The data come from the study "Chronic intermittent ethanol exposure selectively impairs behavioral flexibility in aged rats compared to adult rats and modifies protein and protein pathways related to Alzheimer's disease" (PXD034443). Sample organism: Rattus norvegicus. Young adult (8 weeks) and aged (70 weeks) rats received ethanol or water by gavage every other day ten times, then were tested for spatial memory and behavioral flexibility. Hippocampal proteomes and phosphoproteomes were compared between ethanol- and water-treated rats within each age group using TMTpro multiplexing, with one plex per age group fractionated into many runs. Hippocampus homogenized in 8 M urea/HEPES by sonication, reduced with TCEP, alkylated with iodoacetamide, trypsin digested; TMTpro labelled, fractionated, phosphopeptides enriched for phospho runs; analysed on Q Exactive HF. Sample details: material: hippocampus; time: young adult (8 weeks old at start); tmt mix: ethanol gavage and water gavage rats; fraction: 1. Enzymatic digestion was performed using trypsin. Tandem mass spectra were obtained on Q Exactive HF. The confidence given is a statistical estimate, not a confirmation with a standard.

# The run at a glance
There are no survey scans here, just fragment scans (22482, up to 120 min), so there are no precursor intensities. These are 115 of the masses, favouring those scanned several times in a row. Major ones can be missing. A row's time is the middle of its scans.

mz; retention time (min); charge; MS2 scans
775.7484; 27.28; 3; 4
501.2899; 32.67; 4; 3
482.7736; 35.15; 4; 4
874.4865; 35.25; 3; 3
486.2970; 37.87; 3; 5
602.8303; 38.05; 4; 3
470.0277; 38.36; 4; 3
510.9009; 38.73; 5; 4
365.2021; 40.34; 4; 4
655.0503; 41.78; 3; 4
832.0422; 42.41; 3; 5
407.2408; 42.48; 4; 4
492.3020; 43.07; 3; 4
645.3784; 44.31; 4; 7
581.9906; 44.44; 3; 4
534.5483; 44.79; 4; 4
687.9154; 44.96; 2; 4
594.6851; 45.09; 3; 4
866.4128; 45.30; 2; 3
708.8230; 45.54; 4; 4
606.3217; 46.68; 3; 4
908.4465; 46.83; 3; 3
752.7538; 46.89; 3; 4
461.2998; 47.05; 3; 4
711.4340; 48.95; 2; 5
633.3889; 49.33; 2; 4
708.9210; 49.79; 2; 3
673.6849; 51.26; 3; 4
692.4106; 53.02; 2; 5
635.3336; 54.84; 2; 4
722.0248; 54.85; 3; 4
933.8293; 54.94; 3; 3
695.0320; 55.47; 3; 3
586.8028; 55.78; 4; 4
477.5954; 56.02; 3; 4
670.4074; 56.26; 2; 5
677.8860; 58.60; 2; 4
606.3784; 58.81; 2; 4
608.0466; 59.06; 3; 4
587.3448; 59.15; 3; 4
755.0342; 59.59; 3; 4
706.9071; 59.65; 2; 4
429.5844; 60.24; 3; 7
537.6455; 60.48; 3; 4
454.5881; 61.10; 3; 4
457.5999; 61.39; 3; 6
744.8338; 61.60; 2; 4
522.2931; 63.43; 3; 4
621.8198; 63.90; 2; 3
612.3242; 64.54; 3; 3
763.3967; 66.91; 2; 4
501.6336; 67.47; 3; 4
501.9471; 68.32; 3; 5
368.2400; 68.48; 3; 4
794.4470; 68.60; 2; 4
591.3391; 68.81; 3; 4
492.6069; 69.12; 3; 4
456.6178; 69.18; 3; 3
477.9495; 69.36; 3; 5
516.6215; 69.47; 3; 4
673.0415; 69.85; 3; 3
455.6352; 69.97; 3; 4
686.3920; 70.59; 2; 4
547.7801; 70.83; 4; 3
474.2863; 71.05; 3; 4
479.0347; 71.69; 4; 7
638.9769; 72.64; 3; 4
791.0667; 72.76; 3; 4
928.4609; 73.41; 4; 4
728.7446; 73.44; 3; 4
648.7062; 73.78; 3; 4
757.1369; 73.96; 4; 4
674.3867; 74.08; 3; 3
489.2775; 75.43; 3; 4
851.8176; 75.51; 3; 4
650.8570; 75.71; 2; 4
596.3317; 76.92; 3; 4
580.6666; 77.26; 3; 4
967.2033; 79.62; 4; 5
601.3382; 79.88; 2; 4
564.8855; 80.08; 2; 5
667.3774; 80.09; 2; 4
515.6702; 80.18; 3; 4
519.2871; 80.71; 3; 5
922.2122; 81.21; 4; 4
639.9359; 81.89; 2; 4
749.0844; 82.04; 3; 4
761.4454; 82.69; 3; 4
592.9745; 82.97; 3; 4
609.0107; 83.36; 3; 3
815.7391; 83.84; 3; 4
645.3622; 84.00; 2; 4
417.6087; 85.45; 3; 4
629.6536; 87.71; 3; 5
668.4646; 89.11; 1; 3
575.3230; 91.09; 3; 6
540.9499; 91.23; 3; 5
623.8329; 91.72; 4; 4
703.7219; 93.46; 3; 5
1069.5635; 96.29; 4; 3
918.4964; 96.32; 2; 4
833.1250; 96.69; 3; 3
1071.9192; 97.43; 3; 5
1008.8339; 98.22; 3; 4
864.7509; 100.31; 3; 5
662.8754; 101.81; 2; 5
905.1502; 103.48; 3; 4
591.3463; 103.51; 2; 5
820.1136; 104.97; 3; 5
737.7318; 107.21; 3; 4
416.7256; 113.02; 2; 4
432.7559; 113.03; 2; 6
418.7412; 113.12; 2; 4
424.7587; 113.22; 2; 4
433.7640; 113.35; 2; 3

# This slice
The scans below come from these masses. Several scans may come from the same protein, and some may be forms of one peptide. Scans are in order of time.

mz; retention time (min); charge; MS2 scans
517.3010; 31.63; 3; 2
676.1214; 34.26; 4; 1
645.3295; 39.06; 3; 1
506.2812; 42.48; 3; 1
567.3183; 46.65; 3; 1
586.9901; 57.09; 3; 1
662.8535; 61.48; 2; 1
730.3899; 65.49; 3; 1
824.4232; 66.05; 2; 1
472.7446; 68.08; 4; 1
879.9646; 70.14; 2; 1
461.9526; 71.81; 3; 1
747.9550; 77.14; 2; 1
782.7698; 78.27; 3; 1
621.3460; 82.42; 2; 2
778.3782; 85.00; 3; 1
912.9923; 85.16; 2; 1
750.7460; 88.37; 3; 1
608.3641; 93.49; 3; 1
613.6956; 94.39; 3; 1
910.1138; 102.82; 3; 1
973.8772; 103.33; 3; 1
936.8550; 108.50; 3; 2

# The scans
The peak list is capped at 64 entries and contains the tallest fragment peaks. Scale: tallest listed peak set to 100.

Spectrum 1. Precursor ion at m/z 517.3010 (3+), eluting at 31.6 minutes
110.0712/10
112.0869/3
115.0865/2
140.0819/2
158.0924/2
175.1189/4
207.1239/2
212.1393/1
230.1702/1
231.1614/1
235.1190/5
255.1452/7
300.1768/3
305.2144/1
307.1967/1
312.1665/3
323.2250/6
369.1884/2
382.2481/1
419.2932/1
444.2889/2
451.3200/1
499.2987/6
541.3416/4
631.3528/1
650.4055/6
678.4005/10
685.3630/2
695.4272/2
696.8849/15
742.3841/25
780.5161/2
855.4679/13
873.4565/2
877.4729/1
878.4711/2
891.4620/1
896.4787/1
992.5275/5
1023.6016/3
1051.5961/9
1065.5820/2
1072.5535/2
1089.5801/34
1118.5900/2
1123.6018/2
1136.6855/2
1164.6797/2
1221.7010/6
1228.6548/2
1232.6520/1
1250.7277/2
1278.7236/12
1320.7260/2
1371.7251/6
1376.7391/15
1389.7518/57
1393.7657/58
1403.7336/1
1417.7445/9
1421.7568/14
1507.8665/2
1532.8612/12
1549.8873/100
Fragment ions:
175.1189 → y1
499.2987 → y5
685.3630 → y7
742.3841 → y8
855.4679 → y9
992.5275 → y10
1089.5801 → y11
231.1614 → b1²⁺
695.4272 → b3
1051.5961 → b7
1164.6797 → b8
1221.7010 → b9
1278.7236 → b10
158.0924 → y1-NH3
255.1452 → y2-NH3
312.1665 → y3-NH3
369.1884 → y4-NH3
1072.5535 → y11-NH3
541.3416 → b2-NH3
678.4005 → b3-NH3
631.3528 → b10-NH3²⁺
1023.6016 → a7
1136.6855 → a8
1250.7277 → a10
1549.8873 → precursor
110.0712 → imm(H)
112.0869 → imm(R-NH3)
305.2144 → tag ion
Likeliest peptide: [+304.2071]-RPHIGGELGGPR (confidence 0.85); alternatively [+304.2071]-RPHLGGELGGPR (confidence 0.15)
Leucine and isoleucine cannot be told apart here.
Protein: Sodium/calcium exchanger 2 (Slc8a2, P48768) (or a close relative)

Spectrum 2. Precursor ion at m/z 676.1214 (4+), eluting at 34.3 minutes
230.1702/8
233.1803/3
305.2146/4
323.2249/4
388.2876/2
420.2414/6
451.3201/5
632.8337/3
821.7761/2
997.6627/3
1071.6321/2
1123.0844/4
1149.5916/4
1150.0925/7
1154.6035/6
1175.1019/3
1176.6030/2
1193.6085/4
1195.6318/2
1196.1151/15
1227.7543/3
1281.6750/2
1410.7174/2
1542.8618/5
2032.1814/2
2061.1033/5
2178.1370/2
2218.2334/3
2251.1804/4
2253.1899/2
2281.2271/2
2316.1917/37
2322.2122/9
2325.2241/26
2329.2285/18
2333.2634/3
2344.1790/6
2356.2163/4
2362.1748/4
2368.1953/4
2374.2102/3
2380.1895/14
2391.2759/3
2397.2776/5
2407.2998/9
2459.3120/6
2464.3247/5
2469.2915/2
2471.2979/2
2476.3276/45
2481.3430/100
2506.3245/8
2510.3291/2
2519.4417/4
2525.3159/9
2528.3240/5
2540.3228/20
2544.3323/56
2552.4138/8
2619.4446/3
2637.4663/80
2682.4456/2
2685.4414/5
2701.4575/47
Fragment ions:
451.3201 → y1
997.6627 → y3
1227.7543 → y5
1542.8618 → y8
420.2414 → b1
2218.2334 → y11-CH4SO
1281.6750 → b6-CH4SO
1410.7174 → b7-CH4SO
2701.4575 → precursor
305.2146 → tag ion
Likeliest peptide: [+304.2071]-DC[+57.0215]M[+15.9949]K[+304.2071]GEETENK[+304.2071]K[+304.2071] (confidence 0.90)
Protein: Dedicator of cyto-kinesis 3 (Dock3, F1M4N6)

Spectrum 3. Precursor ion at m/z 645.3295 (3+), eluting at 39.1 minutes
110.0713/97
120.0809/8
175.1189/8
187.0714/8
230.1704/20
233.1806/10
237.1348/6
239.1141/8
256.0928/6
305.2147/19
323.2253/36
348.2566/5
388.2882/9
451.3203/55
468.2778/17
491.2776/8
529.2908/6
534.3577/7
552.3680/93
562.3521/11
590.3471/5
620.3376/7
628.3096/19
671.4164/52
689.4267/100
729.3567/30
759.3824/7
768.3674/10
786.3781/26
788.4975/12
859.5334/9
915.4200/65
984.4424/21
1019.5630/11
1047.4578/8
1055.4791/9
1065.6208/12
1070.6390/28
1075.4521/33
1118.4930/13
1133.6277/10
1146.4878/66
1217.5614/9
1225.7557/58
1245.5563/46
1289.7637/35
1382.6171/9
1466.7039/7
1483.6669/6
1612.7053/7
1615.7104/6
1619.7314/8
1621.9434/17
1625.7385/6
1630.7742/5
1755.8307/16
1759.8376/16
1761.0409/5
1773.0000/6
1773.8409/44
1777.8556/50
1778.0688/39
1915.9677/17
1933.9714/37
Fragment ions:
451.3203 → y1
552.3680 → y2
689.4267 → y3
788.4975 → y4
859.5334 → y5
1019.5630 → y6
1466.7039 → y10
468.2778 → b1
628.3096 → b2
729.3567 → b3
786.3781 → b4
915.4200 → b5
1075.4521 → b6
1146.4878 → b7
1245.5563 → b8
1382.6171 → b9
1483.6669 → b10
534.3577 → y2-H2O
671.4164 → y3-H2O
768.3674 → b4-H2O
1047.4578 → a6
1118.4930 → a7
1217.5614 → a8
1933.9714 → precursor
187.0714 → int GE
237.1348 → int VH
239.1141 → int HT
110.0713 → imm(H)
305.2147 → tag ion
Likeliest peptide: [+304.2071]-YC[+57.0215]TGEC[+57.0215]AVHTK[+304.2071] (confidence 0.99)
Protein: Leishmanolysin-like peptidase (Lmln, A0ABK0L177)

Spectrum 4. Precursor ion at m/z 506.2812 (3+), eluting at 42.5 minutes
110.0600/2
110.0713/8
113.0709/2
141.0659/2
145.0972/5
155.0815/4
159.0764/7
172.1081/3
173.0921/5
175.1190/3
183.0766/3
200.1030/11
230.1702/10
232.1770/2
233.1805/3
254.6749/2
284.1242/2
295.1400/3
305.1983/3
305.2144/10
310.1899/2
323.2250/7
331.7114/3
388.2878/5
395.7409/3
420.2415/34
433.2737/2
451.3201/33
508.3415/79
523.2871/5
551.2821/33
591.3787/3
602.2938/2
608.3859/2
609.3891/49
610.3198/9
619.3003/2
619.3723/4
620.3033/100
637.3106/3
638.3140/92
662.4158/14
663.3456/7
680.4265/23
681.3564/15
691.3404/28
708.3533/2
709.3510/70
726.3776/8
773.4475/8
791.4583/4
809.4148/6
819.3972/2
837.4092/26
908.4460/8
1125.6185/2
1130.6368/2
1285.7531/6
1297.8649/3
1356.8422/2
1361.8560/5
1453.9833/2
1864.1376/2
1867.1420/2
Fragment ions:
451.3201 → y1
508.3415 → y2
254.6749 → y2²⁺
609.3891 → y3
305.1983 → y3²⁺
680.4265 → y4
420.2415 → b1
551.2821 → b2
638.3140 → b3
709.3510 → b4
837.4092 → b5
908.4460 → b6
591.3787 → y3-H2O
662.4158 → y4-H2O
331.7114 → y4-H2O²⁺
791.4583 → y5-NH3
395.7409 → y5-H2O²⁺
620.3033 → b3-H2O
691.3404 → b4-H2O
819.3972 → b5-H2O
523.2871 → a2
610.3198 → a3
681.3564 → a4
809.4148 → a5
141.0659 → int SA-H2O
145.0972 → int AT-CO
155.0815 → int AT-H2O
159.0764 → int SA
172.1081 → int AQ-CO
173.0921 → int AT
200.1030 → int AQ
305.2144 → tag ion
Likeliest peptide: [+304.2071]-DMSAQATGK[+304.2071] (confidence 0.99)
Protein: Alanine--tRNA ligase, cytoplasmic (Aars1, P50475)

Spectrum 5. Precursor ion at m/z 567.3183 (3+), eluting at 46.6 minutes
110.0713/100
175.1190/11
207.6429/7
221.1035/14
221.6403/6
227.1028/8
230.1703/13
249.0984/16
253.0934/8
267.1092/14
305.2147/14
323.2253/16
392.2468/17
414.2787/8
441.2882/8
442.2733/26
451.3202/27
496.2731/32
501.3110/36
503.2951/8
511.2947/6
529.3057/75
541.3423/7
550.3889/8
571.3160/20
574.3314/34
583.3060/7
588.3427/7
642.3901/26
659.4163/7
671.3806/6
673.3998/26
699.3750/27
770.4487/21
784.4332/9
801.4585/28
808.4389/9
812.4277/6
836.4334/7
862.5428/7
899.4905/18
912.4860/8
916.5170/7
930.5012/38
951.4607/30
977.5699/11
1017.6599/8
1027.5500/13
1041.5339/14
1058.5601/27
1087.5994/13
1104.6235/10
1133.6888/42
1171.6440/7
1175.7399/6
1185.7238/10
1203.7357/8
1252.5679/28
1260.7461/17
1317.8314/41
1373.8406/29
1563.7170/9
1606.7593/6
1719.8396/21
Fragment ions:
175.1190 → y1
503.2951 → y4
574.3314 → y5
673.3998 → y6
801.4585 → y7
930.5012 → y8
1058.5601 → y9
1171.6440 → y10
392.2468 → b1
529.3057 → b2
642.3901 → b3
770.4487 → b4
899.4905 → b5
1027.5500 → b6
784.4332 → y7-NH3
912.4860 → y8-H2O
1041.5339 → y9-NH3
511.2947 → b2-H2O
501.3110 → a2
110.0713 → imm(H)
305.2147 → tag ion
Likeliest peptide: [+304.2071]-SHLQEQVAQLSR (confidence 0.99)
Protein: Ciliary rootlet coiled-coil, rootletin (Crocc, A0A8I5ZM97)

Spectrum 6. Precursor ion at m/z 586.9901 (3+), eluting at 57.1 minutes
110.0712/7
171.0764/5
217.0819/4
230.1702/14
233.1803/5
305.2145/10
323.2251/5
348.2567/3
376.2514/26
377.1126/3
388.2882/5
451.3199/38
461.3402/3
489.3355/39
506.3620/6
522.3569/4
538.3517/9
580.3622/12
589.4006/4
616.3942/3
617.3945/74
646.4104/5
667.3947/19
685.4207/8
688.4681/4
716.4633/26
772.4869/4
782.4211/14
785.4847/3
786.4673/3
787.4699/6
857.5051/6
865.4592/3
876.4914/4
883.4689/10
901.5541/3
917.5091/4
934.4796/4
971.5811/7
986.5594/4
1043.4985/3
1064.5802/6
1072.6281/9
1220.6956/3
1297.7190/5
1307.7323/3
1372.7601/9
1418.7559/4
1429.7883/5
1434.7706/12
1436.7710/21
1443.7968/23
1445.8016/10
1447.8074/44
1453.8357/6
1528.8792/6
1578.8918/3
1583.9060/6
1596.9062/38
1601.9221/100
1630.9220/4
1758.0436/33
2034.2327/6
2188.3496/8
Fragment ions:
451.3199 → y1
580.3622 → y2
667.3947 → y3
782.4211 → y4
883.4689 → y5
1043.4985 → y6
376.2514 → b1
489.3355 → b2
617.3945 → b3
716.4633 → b4
876.4914 → b5
865.4592 → y5-H2O
348.2567 → a1
461.3402 → a2
589.4006 → a3
688.4681 → a4
377.1126 → int C[+57.0215]TD
305.2145 → tag ion
Likeliest peptide: [+304.2071]-AIQVC[+57.0215]TDSEK[+304.2071] (confidence 0.99)
Protein: GRAM domain containing 1B (Gramd1b, A0ABK0LIC7)

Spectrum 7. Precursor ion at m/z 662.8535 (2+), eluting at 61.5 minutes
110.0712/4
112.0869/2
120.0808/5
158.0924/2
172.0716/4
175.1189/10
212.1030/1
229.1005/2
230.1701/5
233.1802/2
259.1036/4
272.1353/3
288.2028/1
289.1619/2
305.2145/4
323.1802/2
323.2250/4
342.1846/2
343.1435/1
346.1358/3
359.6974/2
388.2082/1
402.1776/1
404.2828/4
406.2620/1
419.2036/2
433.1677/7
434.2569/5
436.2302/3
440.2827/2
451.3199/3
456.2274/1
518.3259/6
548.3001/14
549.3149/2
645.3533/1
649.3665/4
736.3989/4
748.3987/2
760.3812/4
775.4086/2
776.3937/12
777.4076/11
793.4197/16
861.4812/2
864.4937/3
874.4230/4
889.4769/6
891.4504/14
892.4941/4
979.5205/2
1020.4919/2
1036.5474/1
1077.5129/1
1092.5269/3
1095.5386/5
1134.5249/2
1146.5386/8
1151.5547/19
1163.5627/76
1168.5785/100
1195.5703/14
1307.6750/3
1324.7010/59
Fragment ions:
175.1189 → y1
289.1619 → y2
436.2302 → y3
549.3149 → y4
777.4076 → y6
891.4504 → y7
434.2569 → b1
548.3001 → b2
645.3533 → b3
776.3937 → b4
889.4769 → b5
1036.5474 → b6
158.0924 → y1-NH3
272.1353 → y2-NH3
419.2036 → y3-NH3
760.3812 → y6-NH3
874.4230 → y7-NH3
406.2620 → a1
748.3987 → a4
861.4812 → a5
1324.7010 → precursor
342.1846 → int PMI
343.1435 → int NPM
456.2274 → int NPMI
112.0869 → imm(R-NH3)
120.0808 → imm(F)
305.2145 → tag ion
Likeliest peptide: [+304.2071]-ENPMIFNR (confidence 0.99)
Protein: Dedicator of cyto-kinesis 3 (Dock3, F1M4N6)

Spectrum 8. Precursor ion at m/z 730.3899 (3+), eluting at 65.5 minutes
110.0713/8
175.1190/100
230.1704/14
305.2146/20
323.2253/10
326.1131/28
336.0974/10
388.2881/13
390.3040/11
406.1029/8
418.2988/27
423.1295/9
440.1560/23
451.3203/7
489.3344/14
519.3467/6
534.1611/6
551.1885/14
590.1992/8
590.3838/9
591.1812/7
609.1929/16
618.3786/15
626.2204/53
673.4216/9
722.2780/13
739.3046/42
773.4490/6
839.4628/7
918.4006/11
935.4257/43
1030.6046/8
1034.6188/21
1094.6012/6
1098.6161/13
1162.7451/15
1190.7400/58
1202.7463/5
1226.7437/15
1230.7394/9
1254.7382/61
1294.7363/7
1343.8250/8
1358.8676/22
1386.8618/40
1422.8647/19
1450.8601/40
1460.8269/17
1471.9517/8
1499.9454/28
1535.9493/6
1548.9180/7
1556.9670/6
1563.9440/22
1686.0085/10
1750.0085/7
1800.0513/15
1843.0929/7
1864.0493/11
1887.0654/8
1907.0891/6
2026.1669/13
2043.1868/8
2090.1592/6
Fragment ions:
175.1190 → y1
326.1131 → y2
440.1560 → y3
626.2204 → y5
739.3046 → y6
935.4257 → y8
418.2988 → b1
489.3344 → b2
618.3786 → b3
1254.7382 → b6
1450.8601 → b8
1563.9440 → b9
1750.0085 → b11
1864.0493 → b12
423.1295 → y3-NH3
551.1885 → y4-H2O
609.1929 → y5-NH3
722.2780 → y6-NH3
918.4006 → y8-NH3
1190.7400 → b6-CH4SO
1386.8618 → b8-CH4SO
1499.9454 → b9-CH4SO
1556.9670 → b10-CH4SO
1686.0085 → b11-CH4SO
1800.0513 → b12-CH4SO
390.3040 → a1
590.3838 → a3
1226.7437 → a6
1422.8647 → a8
1535.9493 → a9
305.2146 → tag ion
Likeliest peptide: [+304.2071]-IAEM[+15.9949]GK[+304.2071]PVLGENC[+47.9847]R (confidence 0.90)
Protein: Sodium/calcium exchanger 2 (Slc8a2, P48768)

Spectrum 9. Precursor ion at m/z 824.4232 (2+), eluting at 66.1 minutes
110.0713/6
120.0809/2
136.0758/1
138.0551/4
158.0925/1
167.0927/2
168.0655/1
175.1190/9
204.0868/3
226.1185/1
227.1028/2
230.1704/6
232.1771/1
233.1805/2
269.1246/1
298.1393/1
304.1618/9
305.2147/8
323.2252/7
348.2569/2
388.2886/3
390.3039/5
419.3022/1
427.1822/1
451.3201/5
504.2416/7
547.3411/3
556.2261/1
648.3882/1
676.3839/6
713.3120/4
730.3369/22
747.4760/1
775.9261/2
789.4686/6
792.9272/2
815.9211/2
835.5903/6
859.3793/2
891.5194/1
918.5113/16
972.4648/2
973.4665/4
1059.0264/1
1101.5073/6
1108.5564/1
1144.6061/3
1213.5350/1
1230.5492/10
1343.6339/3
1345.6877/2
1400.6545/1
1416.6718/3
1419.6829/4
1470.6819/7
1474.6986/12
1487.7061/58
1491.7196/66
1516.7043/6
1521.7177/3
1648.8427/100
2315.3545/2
Fragment ions:
175.1190 → y1
304.1618 → y2
504.2416 → y4
730.3369 → y6
859.3793 → y7
972.4648 → y8
1101.5073 → y9
1230.5492 → y10
547.3411 → b2
676.3839 → b3
789.4686 → b4
918.5113 → b5
1144.6061 → b7
158.0925 → y1-NH3
713.3120 → y6-NH3
390.3039 → a1
648.3882 → a3
298.1393 → int PEA
427.1822 → int EPEA
556.2261 → int PEAEE
305.2147 → tag ion
Likeliest peptide: [+304.2071]-IEELEPEAEER (confidence 0.99)
Protein: Rhomboid-related protein 3 (Rhbdl3, D4AAW6)

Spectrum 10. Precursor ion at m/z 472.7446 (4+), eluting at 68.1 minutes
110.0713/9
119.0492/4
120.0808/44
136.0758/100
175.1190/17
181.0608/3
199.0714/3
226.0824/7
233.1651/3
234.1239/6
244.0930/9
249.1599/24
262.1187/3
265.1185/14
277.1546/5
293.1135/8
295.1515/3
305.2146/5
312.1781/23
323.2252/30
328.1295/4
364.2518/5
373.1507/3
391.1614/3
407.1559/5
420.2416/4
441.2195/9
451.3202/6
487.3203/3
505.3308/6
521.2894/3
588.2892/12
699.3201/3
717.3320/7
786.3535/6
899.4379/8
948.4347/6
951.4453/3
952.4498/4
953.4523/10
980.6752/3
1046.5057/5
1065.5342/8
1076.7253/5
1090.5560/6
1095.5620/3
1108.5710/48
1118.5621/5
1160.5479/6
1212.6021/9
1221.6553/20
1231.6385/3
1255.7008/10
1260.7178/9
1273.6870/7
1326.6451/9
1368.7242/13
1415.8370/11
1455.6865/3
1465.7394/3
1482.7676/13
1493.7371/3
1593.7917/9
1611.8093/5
Fragment ions:
175.1190 → y1
312.1781 → y2
441.2195 → y3
588.2892 → y4
717.3320 → y5
295.1515 → y2-NH3
699.3201 → y5-H2O
786.3535 → y6-H2O
899.4379 → y7-H2O
1046.5057 → y8-H2O
1160.5479 → y9-H2O
373.1507 → int ENF-H2O
391.1614 → int ENF
407.1559 → int YEN
110.0713 → imm(H)
120.0808 → imm(F)
136.0758 → imm(Y)
305.2146 → tag ion
Likeliest peptide: [+304.2071]-LYENFISEFEHR (confidence 0.90)
Protein: 26S proteasome non-ATPase regulatory subunit 13 (Psmd13, B0BN93)

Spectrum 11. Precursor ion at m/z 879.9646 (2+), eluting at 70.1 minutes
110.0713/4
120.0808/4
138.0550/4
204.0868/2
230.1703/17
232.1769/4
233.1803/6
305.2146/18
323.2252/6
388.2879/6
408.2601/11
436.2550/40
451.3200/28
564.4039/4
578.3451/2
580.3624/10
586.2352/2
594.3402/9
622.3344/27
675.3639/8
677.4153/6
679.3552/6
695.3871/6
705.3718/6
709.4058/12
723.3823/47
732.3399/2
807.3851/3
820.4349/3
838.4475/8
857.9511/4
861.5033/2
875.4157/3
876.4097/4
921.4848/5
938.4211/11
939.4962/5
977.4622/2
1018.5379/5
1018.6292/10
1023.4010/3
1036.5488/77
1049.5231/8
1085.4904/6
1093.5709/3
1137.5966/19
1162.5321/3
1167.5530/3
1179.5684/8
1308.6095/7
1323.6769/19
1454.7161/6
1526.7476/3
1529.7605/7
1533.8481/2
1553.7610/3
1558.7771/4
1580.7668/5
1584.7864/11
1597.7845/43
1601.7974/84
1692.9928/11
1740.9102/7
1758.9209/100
Fragment ions:
451.3200 → y1
580.3624 → y2
709.4058 → y3
838.4475 → y4
939.4962 → y5
1036.5488 → y6
1137.5966 → y7
1323.6769 → y8
436.2550 → b1
622.3344 → b2
723.3823 → b3
820.4349 → b4
921.4848 → b5
1179.5684 → b7
1308.6095 → b8
1018.5379 → y6-H2O
705.3718 → b3-H2O
408.2601 → a1
594.3402 → a2
695.3871 → a3
1758.9209 → precursor
586.2352 → int PTEEE
305.2146 → tag ion
Likeliest peptide: [+304.2071]-MWTPTEEEK[+304.2071] (confidence 0.99)
Protein: Dedicator of cyto-kinesis 3 (Dock3, F1M4N6)

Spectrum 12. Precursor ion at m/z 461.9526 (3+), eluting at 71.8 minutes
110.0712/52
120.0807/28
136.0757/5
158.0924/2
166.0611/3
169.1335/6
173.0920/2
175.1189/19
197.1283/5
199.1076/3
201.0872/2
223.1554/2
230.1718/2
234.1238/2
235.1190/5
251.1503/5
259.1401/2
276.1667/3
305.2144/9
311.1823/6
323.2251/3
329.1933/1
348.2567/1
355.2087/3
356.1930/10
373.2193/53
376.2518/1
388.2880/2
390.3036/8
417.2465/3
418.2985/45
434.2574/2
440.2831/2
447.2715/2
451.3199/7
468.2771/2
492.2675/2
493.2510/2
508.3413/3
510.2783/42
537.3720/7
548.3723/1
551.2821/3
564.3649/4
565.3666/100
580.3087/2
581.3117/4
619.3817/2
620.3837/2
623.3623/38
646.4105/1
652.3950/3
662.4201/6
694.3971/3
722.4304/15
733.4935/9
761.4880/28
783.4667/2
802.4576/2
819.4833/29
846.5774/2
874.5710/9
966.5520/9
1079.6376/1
Fragment ions:
175.1189 → y1
276.1667 → y2
373.2193 → y3
510.2783 → y4
623.3623 → y5
722.4304 → y6
819.4833 → y7
966.5520 → y8
418.2985 → b1
565.3666 → b2
662.4201 → b3
761.4880 → b4
874.5710 → b5
158.0924 → y1-NH3
259.1401 → y2-NH3
355.2087 → y3-H2O
356.1930 → y3-NH3
492.2675 → y4-H2O
493.2510 → y4-NH3
802.4576 → y7-NH3
390.3036 → a1
537.3720 → a2
733.4935 → a4
846.5774 → a5
169.1335 → int PV-CO
197.1283 → int PV
199.1076 → int PT
223.1554 → int LH-CO
235.1190 → int HP
251.1503 → int LH
447.2715 → int PVLH
110.0712 → imm(H)
120.0807 → imm(F)
305.2144 → tag ion
Likeliest peptide: [+304.2071]-LFPVLHPTR (confidence 0.99)
Protein: Fucose kinase (Fcsk, A0ABK0LNN2)

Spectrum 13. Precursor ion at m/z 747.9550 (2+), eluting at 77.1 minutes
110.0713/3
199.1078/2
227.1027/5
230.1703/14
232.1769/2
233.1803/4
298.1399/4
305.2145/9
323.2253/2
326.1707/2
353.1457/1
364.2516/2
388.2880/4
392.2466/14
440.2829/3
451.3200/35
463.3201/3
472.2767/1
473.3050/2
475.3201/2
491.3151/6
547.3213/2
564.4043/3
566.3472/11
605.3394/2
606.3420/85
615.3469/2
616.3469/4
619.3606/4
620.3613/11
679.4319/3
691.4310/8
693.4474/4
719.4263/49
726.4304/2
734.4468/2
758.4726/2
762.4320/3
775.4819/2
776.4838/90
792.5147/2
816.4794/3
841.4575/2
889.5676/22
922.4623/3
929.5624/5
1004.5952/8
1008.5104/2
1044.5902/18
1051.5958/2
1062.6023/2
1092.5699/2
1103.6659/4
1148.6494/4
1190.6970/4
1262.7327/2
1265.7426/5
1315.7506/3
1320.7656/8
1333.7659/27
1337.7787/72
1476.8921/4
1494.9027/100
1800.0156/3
Fragment ions:
451.3200 → y1
679.4319 → y3
776.4838 → y4
1004.5952 → y6
1103.6659 → y7
392.2466 → b1
491.3151 → b2
620.3613 → b3
719.4263 → b4
816.4794 → b5
1044.5902 → b7
758.4726 → y4-H2O
473.3050 → b2-H2O
364.2516 → a1
463.3201 → a2
691.4310 → a4
1494.9027 → precursor
326.1707 → int EVP
305.2145 → tag ion
Likeliest peptide: [+304.2071]-SVEVPVEK[+304.2071] (confidence 0.50)

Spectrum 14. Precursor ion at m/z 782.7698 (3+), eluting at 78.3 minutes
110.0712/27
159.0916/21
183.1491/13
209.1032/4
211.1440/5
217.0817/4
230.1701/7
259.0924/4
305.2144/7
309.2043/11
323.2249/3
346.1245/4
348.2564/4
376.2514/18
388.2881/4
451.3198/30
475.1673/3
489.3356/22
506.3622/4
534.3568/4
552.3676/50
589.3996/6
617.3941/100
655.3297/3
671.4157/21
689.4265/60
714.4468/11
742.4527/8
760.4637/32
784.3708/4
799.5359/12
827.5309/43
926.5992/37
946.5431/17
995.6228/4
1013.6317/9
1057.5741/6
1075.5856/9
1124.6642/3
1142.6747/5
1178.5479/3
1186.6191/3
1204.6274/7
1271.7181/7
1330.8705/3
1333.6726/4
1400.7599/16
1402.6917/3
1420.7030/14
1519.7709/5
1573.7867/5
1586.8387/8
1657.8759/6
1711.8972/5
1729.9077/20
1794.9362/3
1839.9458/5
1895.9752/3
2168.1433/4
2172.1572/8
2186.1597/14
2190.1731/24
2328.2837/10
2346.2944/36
Fragment ions:
451.3198 → y1
552.3676 → y2
689.4265 → y3
760.4637 → y4
946.5431 → y5
1075.5856 → y6
1204.6274 → y7
1333.6726 → y8
1420.7030 → y9
1519.7709 → y10
1729.9077 → y12
376.2514 → b1
489.3356 → b2
617.3941 → b3
714.4468 → b4
827.5309 → b5
926.5992 → b6
1013.6317 → b7
1142.6747 → b8
1271.7181 → b9
1400.7599 → b10
1586.8387 → b11
1657.8759 → b12
1794.9362 → b13
1895.9752 → b14
534.3568 → y2-H2O
671.4157 → y3-H2O
742.4527 → y4-H2O
1057.5741 → y6-H2O
1186.6191 → y7-H2O
1402.6917 → y9-H2O
1711.8972 → y12-H2O
1839.9458 → y13-H2O
995.6228 → b7-H2O
1124.6642 → b8-H2O
348.2564 → a1
589.3996 → a3
799.5359 → a5
2346.2944 → precursor
183.1491 → int PI-CO
209.1032 → int AH
211.1440 → int PI
217.0817 → int SE
259.0924 → int EE
346.1245 → int SEE
475.1673 → int SEEE
655.3297 → int PIVSEE
110.0712 → imm(H)
159.0916 → imm(W)
305.2144 → tag ion
Likeliest peptide: [+304.2071]-ALQPIVSEEEWAHTK[+304.2071] (confidence 0.99)
Protein: Carnitine O-acetyltransferase (Crat, Q704S8)

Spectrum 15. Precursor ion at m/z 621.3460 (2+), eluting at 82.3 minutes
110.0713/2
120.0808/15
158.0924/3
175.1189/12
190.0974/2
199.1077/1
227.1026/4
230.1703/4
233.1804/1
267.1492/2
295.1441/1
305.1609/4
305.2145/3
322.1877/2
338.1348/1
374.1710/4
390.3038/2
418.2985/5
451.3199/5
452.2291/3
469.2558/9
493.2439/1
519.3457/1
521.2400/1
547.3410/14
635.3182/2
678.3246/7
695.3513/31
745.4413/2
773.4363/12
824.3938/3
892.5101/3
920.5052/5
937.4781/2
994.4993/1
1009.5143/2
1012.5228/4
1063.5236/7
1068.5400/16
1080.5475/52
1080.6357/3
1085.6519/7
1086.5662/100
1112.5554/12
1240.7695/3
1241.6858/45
Fragment ions:
175.1189 → y1
322.1877 → y2
469.2558 → y3
695.3513 → y5
824.3938 → y6
418.2985 → b1
547.3410 → b2
773.4363 → b4
920.5052 → b5
158.0924 → y1-NH3
305.1609 → y2-NH3
452.2291 → y3-NH3
678.3246 → y5-NH3
390.3038 → a1
519.3457 → a2
745.4413 → a4
892.5101 → a5
1241.6858 → precursor
374.1710 → int PEF
521.2400 → int PEFF
120.0808 → imm(F)
305.2145 → tag ion
Likeliest peptide: [+304.2071]-LEPEFFR (confidence 0.99)
Protein: Dedicator of cyto-kinesis 3 (Dock3, F1M4N6)

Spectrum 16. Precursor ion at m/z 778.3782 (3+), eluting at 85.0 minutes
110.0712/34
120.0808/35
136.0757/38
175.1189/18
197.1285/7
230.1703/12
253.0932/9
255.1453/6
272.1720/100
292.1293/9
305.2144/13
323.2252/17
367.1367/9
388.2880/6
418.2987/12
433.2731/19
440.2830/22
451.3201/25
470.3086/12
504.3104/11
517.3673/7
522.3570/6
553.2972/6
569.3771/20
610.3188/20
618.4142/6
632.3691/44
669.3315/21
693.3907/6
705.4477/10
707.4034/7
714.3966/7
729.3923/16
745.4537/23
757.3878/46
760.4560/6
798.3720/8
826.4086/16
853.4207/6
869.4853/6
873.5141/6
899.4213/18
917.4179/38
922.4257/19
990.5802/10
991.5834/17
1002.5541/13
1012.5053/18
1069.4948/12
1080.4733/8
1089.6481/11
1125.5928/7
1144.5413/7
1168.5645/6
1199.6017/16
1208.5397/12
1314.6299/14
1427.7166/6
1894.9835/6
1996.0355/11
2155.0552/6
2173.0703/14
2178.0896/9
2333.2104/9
Fragment ions:
175.1189 → y1
272.1720 → y2
669.3315 → y6
798.3720 → y7
899.4213 → y8
1012.5053 → y9
1125.5928 → y10
553.2972 → b2
610.3188 → b3
757.3878 → b4
917.4179 → b5
1080.4733 → b6
1208.5397 → b7
255.1453 → y2-NH3
693.3907 → b4-CH4SO
853.4207 → b5-CH4SO
1144.5413 → b7-CH4SO
729.3923 → a4
292.1293 → int YQ
120.0808 → imm(F)
136.0757 → imm(Y)
305.2144 → tag ion
Likeliest peptide: [+304.2071]-TM[+15.9949]GFC[+57.0215]YQILTEPNADPR (confidence 0.99)
Protein: Importin 7 (Predicted), isoform CRA_c (Ipo7, A6I801)

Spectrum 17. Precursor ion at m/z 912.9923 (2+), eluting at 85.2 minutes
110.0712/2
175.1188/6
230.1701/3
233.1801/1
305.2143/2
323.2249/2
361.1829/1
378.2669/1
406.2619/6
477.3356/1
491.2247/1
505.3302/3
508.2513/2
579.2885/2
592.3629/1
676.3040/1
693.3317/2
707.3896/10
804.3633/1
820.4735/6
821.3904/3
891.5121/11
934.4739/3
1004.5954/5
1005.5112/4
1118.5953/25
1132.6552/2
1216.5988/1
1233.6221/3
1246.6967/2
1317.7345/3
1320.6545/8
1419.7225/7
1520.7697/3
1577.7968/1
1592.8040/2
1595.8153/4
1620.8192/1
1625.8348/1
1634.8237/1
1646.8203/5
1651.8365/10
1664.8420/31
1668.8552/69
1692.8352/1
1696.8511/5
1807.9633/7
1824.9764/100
Fragment ions:
175.1188 → y1
361.1829 → y3
508.2513 → y4
579.2885 → y5
693.3317 → y6
821.3904 → y7
934.4739 → y8
1005.5112 → y9
1118.5953 → y10
1233.6221 → y11
1320.6545 → y12
1419.7225 → y13
406.2619 → b1
505.3302 → b2
592.3629 → b3
707.3896 → b4
820.4735 → b5
891.5121 → b6
1004.5954 → b7
1132.6552 → b8
1246.6967 → b9
1317.7345 → b10
491.2247 → y4-NH3
676.3040 → y6-NH3
804.3633 → y7-NH3
1216.5988 → y11-NH3
378.2669 → a1
477.3356 → a2
1824.9764 → precursor
305.2143 → tag ion
Likeliest peptide: [+304.2071]-TVSDLALQNAFGER (confidence 0.99)
Protein: Prickle planar cell polarity protein 2 (Prickle2, A0ABK0LLG8)

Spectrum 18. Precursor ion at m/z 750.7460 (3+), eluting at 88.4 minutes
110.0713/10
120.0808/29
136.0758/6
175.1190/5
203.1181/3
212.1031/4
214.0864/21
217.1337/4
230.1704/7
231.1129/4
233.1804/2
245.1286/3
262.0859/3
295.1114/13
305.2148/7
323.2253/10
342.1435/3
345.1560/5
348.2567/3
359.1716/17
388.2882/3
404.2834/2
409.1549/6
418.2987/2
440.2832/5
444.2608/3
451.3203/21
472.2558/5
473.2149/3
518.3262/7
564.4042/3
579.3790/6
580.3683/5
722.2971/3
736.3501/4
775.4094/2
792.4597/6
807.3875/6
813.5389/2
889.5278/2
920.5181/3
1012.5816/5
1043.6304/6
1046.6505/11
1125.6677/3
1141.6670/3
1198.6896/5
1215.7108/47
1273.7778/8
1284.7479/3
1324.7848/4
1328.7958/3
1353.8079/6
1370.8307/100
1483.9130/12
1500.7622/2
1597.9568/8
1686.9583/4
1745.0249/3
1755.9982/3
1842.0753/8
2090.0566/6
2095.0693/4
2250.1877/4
Fragment ions: nothing assigned
Likeliest peptide: no reliable match

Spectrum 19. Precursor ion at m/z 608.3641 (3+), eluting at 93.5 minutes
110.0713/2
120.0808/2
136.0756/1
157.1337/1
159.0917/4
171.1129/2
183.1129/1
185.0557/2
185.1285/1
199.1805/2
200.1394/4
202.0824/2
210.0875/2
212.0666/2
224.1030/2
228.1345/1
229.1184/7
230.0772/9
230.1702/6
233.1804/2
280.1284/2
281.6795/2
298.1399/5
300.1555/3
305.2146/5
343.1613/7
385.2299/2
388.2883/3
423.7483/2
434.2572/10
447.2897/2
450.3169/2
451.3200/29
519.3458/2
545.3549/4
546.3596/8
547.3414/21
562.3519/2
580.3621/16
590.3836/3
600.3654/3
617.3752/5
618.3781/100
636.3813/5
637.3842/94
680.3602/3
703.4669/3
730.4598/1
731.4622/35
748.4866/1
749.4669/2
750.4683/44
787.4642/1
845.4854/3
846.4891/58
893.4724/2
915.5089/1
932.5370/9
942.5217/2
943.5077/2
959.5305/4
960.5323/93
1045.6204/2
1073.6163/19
Fragment ions:
451.3200 → y1
580.3621 → y2
637.3842 → y3
750.4683 → y4
434.2572 → b1
547.3414 → b2
618.3781 → b3
731.4622 → b4
846.4891 → b5
960.5323 → b6
1073.6163 → b7
562.3519 → y2-H2O
281.6795 → y2-H2O²⁺
600.3654 → b3-H2O
942.5217 → b6-H2O
943.5077 → b6-NH3
519.3458 → a2
590.3836 → a3
703.4669 → a4
932.5370 → a6
1045.6204 → a7
157.1337 → int LA-CO
171.1129 → int IG
185.1285 → int LA
200.1394 → int NI-CO
202.0824 → int DN-CO
228.1345 → int NI
229.1184 → int ID
230.0772 → int DN
300.1555 → int AID
343.1613 → int IDN
305.2146 → tag ion
Likeliest peptide: [+304.2071]-ELAIDNIIGEK[+304.2071] (confidence 0.99)
Protein: GRAM domain containing 1B (Gramd1b, A0ABK0LIC7)

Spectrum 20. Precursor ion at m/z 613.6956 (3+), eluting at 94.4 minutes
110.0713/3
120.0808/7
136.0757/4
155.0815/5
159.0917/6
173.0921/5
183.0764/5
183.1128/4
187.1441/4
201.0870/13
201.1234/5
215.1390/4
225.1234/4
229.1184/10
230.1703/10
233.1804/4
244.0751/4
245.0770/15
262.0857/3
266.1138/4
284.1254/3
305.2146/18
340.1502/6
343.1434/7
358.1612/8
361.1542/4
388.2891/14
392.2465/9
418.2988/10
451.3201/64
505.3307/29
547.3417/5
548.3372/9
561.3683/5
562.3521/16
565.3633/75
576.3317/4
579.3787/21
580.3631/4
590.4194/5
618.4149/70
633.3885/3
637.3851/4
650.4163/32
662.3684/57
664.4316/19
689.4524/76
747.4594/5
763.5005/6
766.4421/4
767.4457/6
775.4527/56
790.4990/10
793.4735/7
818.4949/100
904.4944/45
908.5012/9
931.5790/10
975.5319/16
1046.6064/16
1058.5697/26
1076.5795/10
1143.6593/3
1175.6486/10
Fragment ions:
451.3201 → y1
565.3633 → y2
664.4316 → y3
793.4735 → y4
908.5012 → y5
392.2465 → b1
505.3307 → b2
618.4149 → b3
689.4524 → b4
818.4949 → b5
931.5790 → b6
1046.6064 → b7
1175.6486 → b8
548.3372 → y2-NH3
590.4194 → a3
790.4990 → a5
173.0921 → int AE-CO
183.0764 → int AE-H2O
201.0870 → int AE
201.1234 → int LD-CO
229.1184 → int LD
245.0770 → int DE
340.1502 → int ELD-H2O
358.1612 → int ELD
305.2146 → tag ion
Likeliest peptide: [+304.2071]-SLLAELDEVNK[+304.2071] (confidence 0.99)
Protein: Occludin (Ocln, Q6P6T5)
Probably co-isolated: [+304.2071]-IEDLEATLAQK[+304.2071] (3+, m/z 613.70): b2 547.3417, y2 579.3787, y3 650.4163, b3 662.3684, y4 763.5005, b4 775.4527, b5 904.4944, b6 975.5319, b7 1076.5795

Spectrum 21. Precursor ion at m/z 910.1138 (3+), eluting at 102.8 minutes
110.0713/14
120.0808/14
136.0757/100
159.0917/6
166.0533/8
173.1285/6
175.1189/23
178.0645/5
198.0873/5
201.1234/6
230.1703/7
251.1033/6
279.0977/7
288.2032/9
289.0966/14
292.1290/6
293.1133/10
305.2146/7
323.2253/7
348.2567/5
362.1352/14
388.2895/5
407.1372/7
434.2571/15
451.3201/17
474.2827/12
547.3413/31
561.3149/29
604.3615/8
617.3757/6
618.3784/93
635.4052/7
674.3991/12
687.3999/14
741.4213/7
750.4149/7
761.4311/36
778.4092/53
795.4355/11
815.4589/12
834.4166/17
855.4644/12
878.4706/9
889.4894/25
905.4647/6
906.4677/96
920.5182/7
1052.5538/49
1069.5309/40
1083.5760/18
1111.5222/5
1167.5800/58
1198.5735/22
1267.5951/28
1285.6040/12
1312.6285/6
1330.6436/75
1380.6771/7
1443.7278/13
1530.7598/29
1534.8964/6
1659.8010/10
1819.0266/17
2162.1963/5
Fragment ions:
175.1189 → y1
288.2032 → y2
474.2827 → y3
561.3149 → y4
674.3991 → y5
761.4311 → y6
889.4894 → y7
1052.5538 → y8
1167.5800 → y9
1330.6436 → y10
1443.7278 → y11
1530.7598 → y12
1659.8010 → y13
434.2571 → b1
547.3413 → b2
618.3784 → b3
778.4092 → b4
906.4677 → b5
1069.5309 → b6
1198.5735 → b7
1285.6040 → b8
1312.6285 → y10-H2O
1267.5951 → b8-H2O
1380.6771 → b9-H2O
750.4149 → a4
878.4706 → a5
173.1285 → int SL-CO
201.1234 → int SL
251.1033 → int YD-CO
279.0977 → int YD
289.0966 → int C[+57.0215]Q
292.1290 → int QY
293.1133 → int YE
136.0757 → imm(Y)
159.0917 → imm(W)
305.2146 → tag ion
Likeliest peptide: [+304.2071]-ELAC[+57.0215]QYESLYDYQSLSWIR (confidence 0.99)
Protein: Dedicator of cyto-kinesis 3 (Dock3, F1M4N6)

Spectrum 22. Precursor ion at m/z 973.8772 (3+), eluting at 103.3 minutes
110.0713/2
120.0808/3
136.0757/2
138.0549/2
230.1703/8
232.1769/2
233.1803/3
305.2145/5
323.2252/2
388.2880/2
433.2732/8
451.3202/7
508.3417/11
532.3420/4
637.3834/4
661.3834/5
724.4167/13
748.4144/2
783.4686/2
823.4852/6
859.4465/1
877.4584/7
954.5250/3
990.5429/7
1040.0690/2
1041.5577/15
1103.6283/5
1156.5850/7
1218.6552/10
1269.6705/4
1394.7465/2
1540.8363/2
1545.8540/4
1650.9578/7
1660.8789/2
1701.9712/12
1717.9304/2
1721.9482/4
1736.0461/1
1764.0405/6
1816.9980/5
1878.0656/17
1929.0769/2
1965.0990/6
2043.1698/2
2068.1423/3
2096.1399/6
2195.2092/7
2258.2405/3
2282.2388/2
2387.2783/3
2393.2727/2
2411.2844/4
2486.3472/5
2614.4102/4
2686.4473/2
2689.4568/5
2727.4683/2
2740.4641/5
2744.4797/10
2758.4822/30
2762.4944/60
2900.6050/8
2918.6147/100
Fragment ions:
451.3202 → y1
508.3417 → y2
637.3834 → y3
724.4167 → y4
823.4852 → y5
954.5250 → y6
1041.5577 → y7
1156.5850 → y8
1269.6705 → y9
1701.9712 → y10
1816.9980 → y11
2043.1698 → y13
433.2732 → b1
532.3420 → b2
661.3834 → b3
748.4144 → b4
877.4584 → b5
990.5429 → b6
1103.6283 → b7
1218.6552 → b8
1650.9578 → b9
1764.0405 → b10
859.4465 → b5-H2O
1040.0690 → b13-H2O²⁺
1736.0461 → a10
305.2145 → tag ion
Likeliest peptide: [+304.2071]-QVESELIDK[+304.2071]LDSMVSEGK[+304.2071] (confidence 0.99)
Protein: Dedicator of cyto-kinesis 3 (Dock3, F1M4N6)

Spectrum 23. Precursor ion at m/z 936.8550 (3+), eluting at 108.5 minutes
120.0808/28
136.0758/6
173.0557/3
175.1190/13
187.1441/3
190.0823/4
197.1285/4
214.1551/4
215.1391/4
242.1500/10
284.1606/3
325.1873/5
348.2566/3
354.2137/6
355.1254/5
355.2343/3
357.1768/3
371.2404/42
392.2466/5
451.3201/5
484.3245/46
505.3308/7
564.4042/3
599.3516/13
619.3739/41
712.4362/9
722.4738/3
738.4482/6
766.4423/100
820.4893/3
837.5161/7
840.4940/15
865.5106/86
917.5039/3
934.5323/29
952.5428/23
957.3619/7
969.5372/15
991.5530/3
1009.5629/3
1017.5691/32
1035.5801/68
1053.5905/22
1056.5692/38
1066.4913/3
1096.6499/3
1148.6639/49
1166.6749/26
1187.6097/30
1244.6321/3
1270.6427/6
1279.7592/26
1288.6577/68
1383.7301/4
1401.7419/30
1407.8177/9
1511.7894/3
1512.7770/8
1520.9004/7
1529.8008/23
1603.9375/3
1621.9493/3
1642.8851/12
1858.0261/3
Fragment ions:
175.1190 → y1
371.2404 → y3
484.3245 → y4
599.3516 → y5
712.4362 → y6
840.4940 → y7
969.5372 → y8
1056.5692 → y9
1187.6097 → y10
1288.6577 → y11
1401.7419 → y12
1529.8008 → y13
1642.8851 → y14
392.2466 → b1
505.3308 → b2
619.3739 → b3
766.4423 → b4
865.5106 → b5
952.5428 → b6
1053.5905 → b7
1166.6749 → b8
1279.7592 → b9
1407.8177 → b10
1520.9004 → b11
1621.9493 → b12
354.2137 → y3-NH3
1270.6427 → y11-H2O
1383.7301 → y12-H2O
1511.7894 → y13-H2O
1512.7770 → y13-NH3
934.5323 → b6-H2O
1035.5801 → b7-H2O
1148.6639 → b8-H2O
1603.9375 → b12-H2O
738.4482 → a4
837.5161 → a5
187.1441 → int TL-CO
197.1285 → int PV
214.1551 → int LQ-CO
215.1391 → int TL
242.1500 → int LQ
355.2343 → int LLQ
357.1768 → int QLD
120.0808 → imm(F)
Likeliest peptide: [+304.2071]-SLNFVSTLLQITMSEQLDLPVR (confidence 0.99)
Protein: Importin 7 (Predicted), isoform CRA_c (Ipo7, A6I801)

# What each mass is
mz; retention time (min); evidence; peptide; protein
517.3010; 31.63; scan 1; [+304.2071]-RPHIGGELGGPR; Slc8a2 (or a close relative)
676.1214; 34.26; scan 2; [+304.2071]-DC[+57.0215]M[+15.9949]K[+304.2071]GEETENK[+304.2071]K[+304.2071]; Dock3
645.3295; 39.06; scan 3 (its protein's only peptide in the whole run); [+304.2071]-YC[+57.0215]TGEC[+57.0215]AVHTK[+304.2071]; Lmln (rests on one peptide)
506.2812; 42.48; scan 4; [+304.2071]-DMSAQATGK[+304.2071]; Aars1
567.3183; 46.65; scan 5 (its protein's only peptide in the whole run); [+304.2071]-SHLQEQVAQLSR; Crocc (rests on one peptide)
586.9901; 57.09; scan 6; [+304.2071]-AIQVC[+57.0215]TDSEK[+304.2071]; Gramd1b
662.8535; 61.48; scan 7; [+304.2071]-ENPMIFNR; Dock3
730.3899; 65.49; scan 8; [+304.2071]-IAEM[+15.9949]GK[+304.2071]PVLGENC[+47.9847]R; Slc8a2
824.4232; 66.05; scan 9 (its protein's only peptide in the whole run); [+304.2071]-IEELEPEAEER; Rhbdl3 (rests on one peptide)
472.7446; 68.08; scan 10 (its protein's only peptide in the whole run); [+304.2071]-LYENFISEFEHR; Psmd13 (rests on one peptide)
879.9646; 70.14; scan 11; [+304.2071]-MWTPTEEEK[+304.2071]; Dock3
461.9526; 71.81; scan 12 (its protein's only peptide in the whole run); [+304.2071]-LFPVLHPTR; Fcsk (rests on one peptide)
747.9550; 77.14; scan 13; [+304.2071]-SVEVPVEK[+304.2071] (only a guess); -
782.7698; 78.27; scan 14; [+304.2071]-ALQPIVSEEEWAHTK[+304.2071]; Crat
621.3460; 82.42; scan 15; [+304.2071]-LEPEFFR; Dock3
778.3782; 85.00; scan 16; [+304.2071]-TM[+15.9949]GFC[+57.0215]YQILTEPNADPR; Ipo7
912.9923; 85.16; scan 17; [+304.2071]-TVSDLALQNAFGER; Prickle2
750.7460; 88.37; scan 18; unassigned; -
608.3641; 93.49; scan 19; [+304.2071]-ELAIDNIIGEK[+304.2071]; Gramd1b
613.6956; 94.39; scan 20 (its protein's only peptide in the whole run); [+304.2071]-SLLAELDEVNK[+304.2071]; Ocln (rests on one peptide)
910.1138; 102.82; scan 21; [+304.2071]-ELAC[+57.0215]QYESLYDYQSLSWIR; Dock3
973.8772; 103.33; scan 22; [+304.2071]-QVESELIDK[+304.2071]LDSMVSEGK[+304.2071]; Dock3
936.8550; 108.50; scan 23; [+304.2071]-SLNFVSTLLQITMSEQLDLPVR; Ipo7

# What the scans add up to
- Scans 1 and 8: 2 peptides of Sodium/calcium exchanger 2 (Slc8a2, P48768). These scans cover residues 645-658 and 878-889 of its 921 residues. 1 of the peptides could also come from a close relative.
- Scans 2, 7, 11, 15, 21 and 22: 6 peptides of Dedicator of cyto-kinesis 3 (Dock3, F1M4N6). These scans cover residues 1-9, 394-401, 1134-1151, 1205-1216, 1316-1334 and 1350-1356 of its 2071 residues.
- Scans 6 and 19: 2 peptides of GRAM domain containing 1B (Gramd1b, A0ABK0LIC7). These scans cover residues 315-324 and 462-472 of its 882 residues.
- Scans 16 and 23: 2 peptides of Importin 7 (Predicted), isoform CRA_c (Ipo7, A6I801). These scans cover residues 32-53 and 411-427 of its 1038 residues.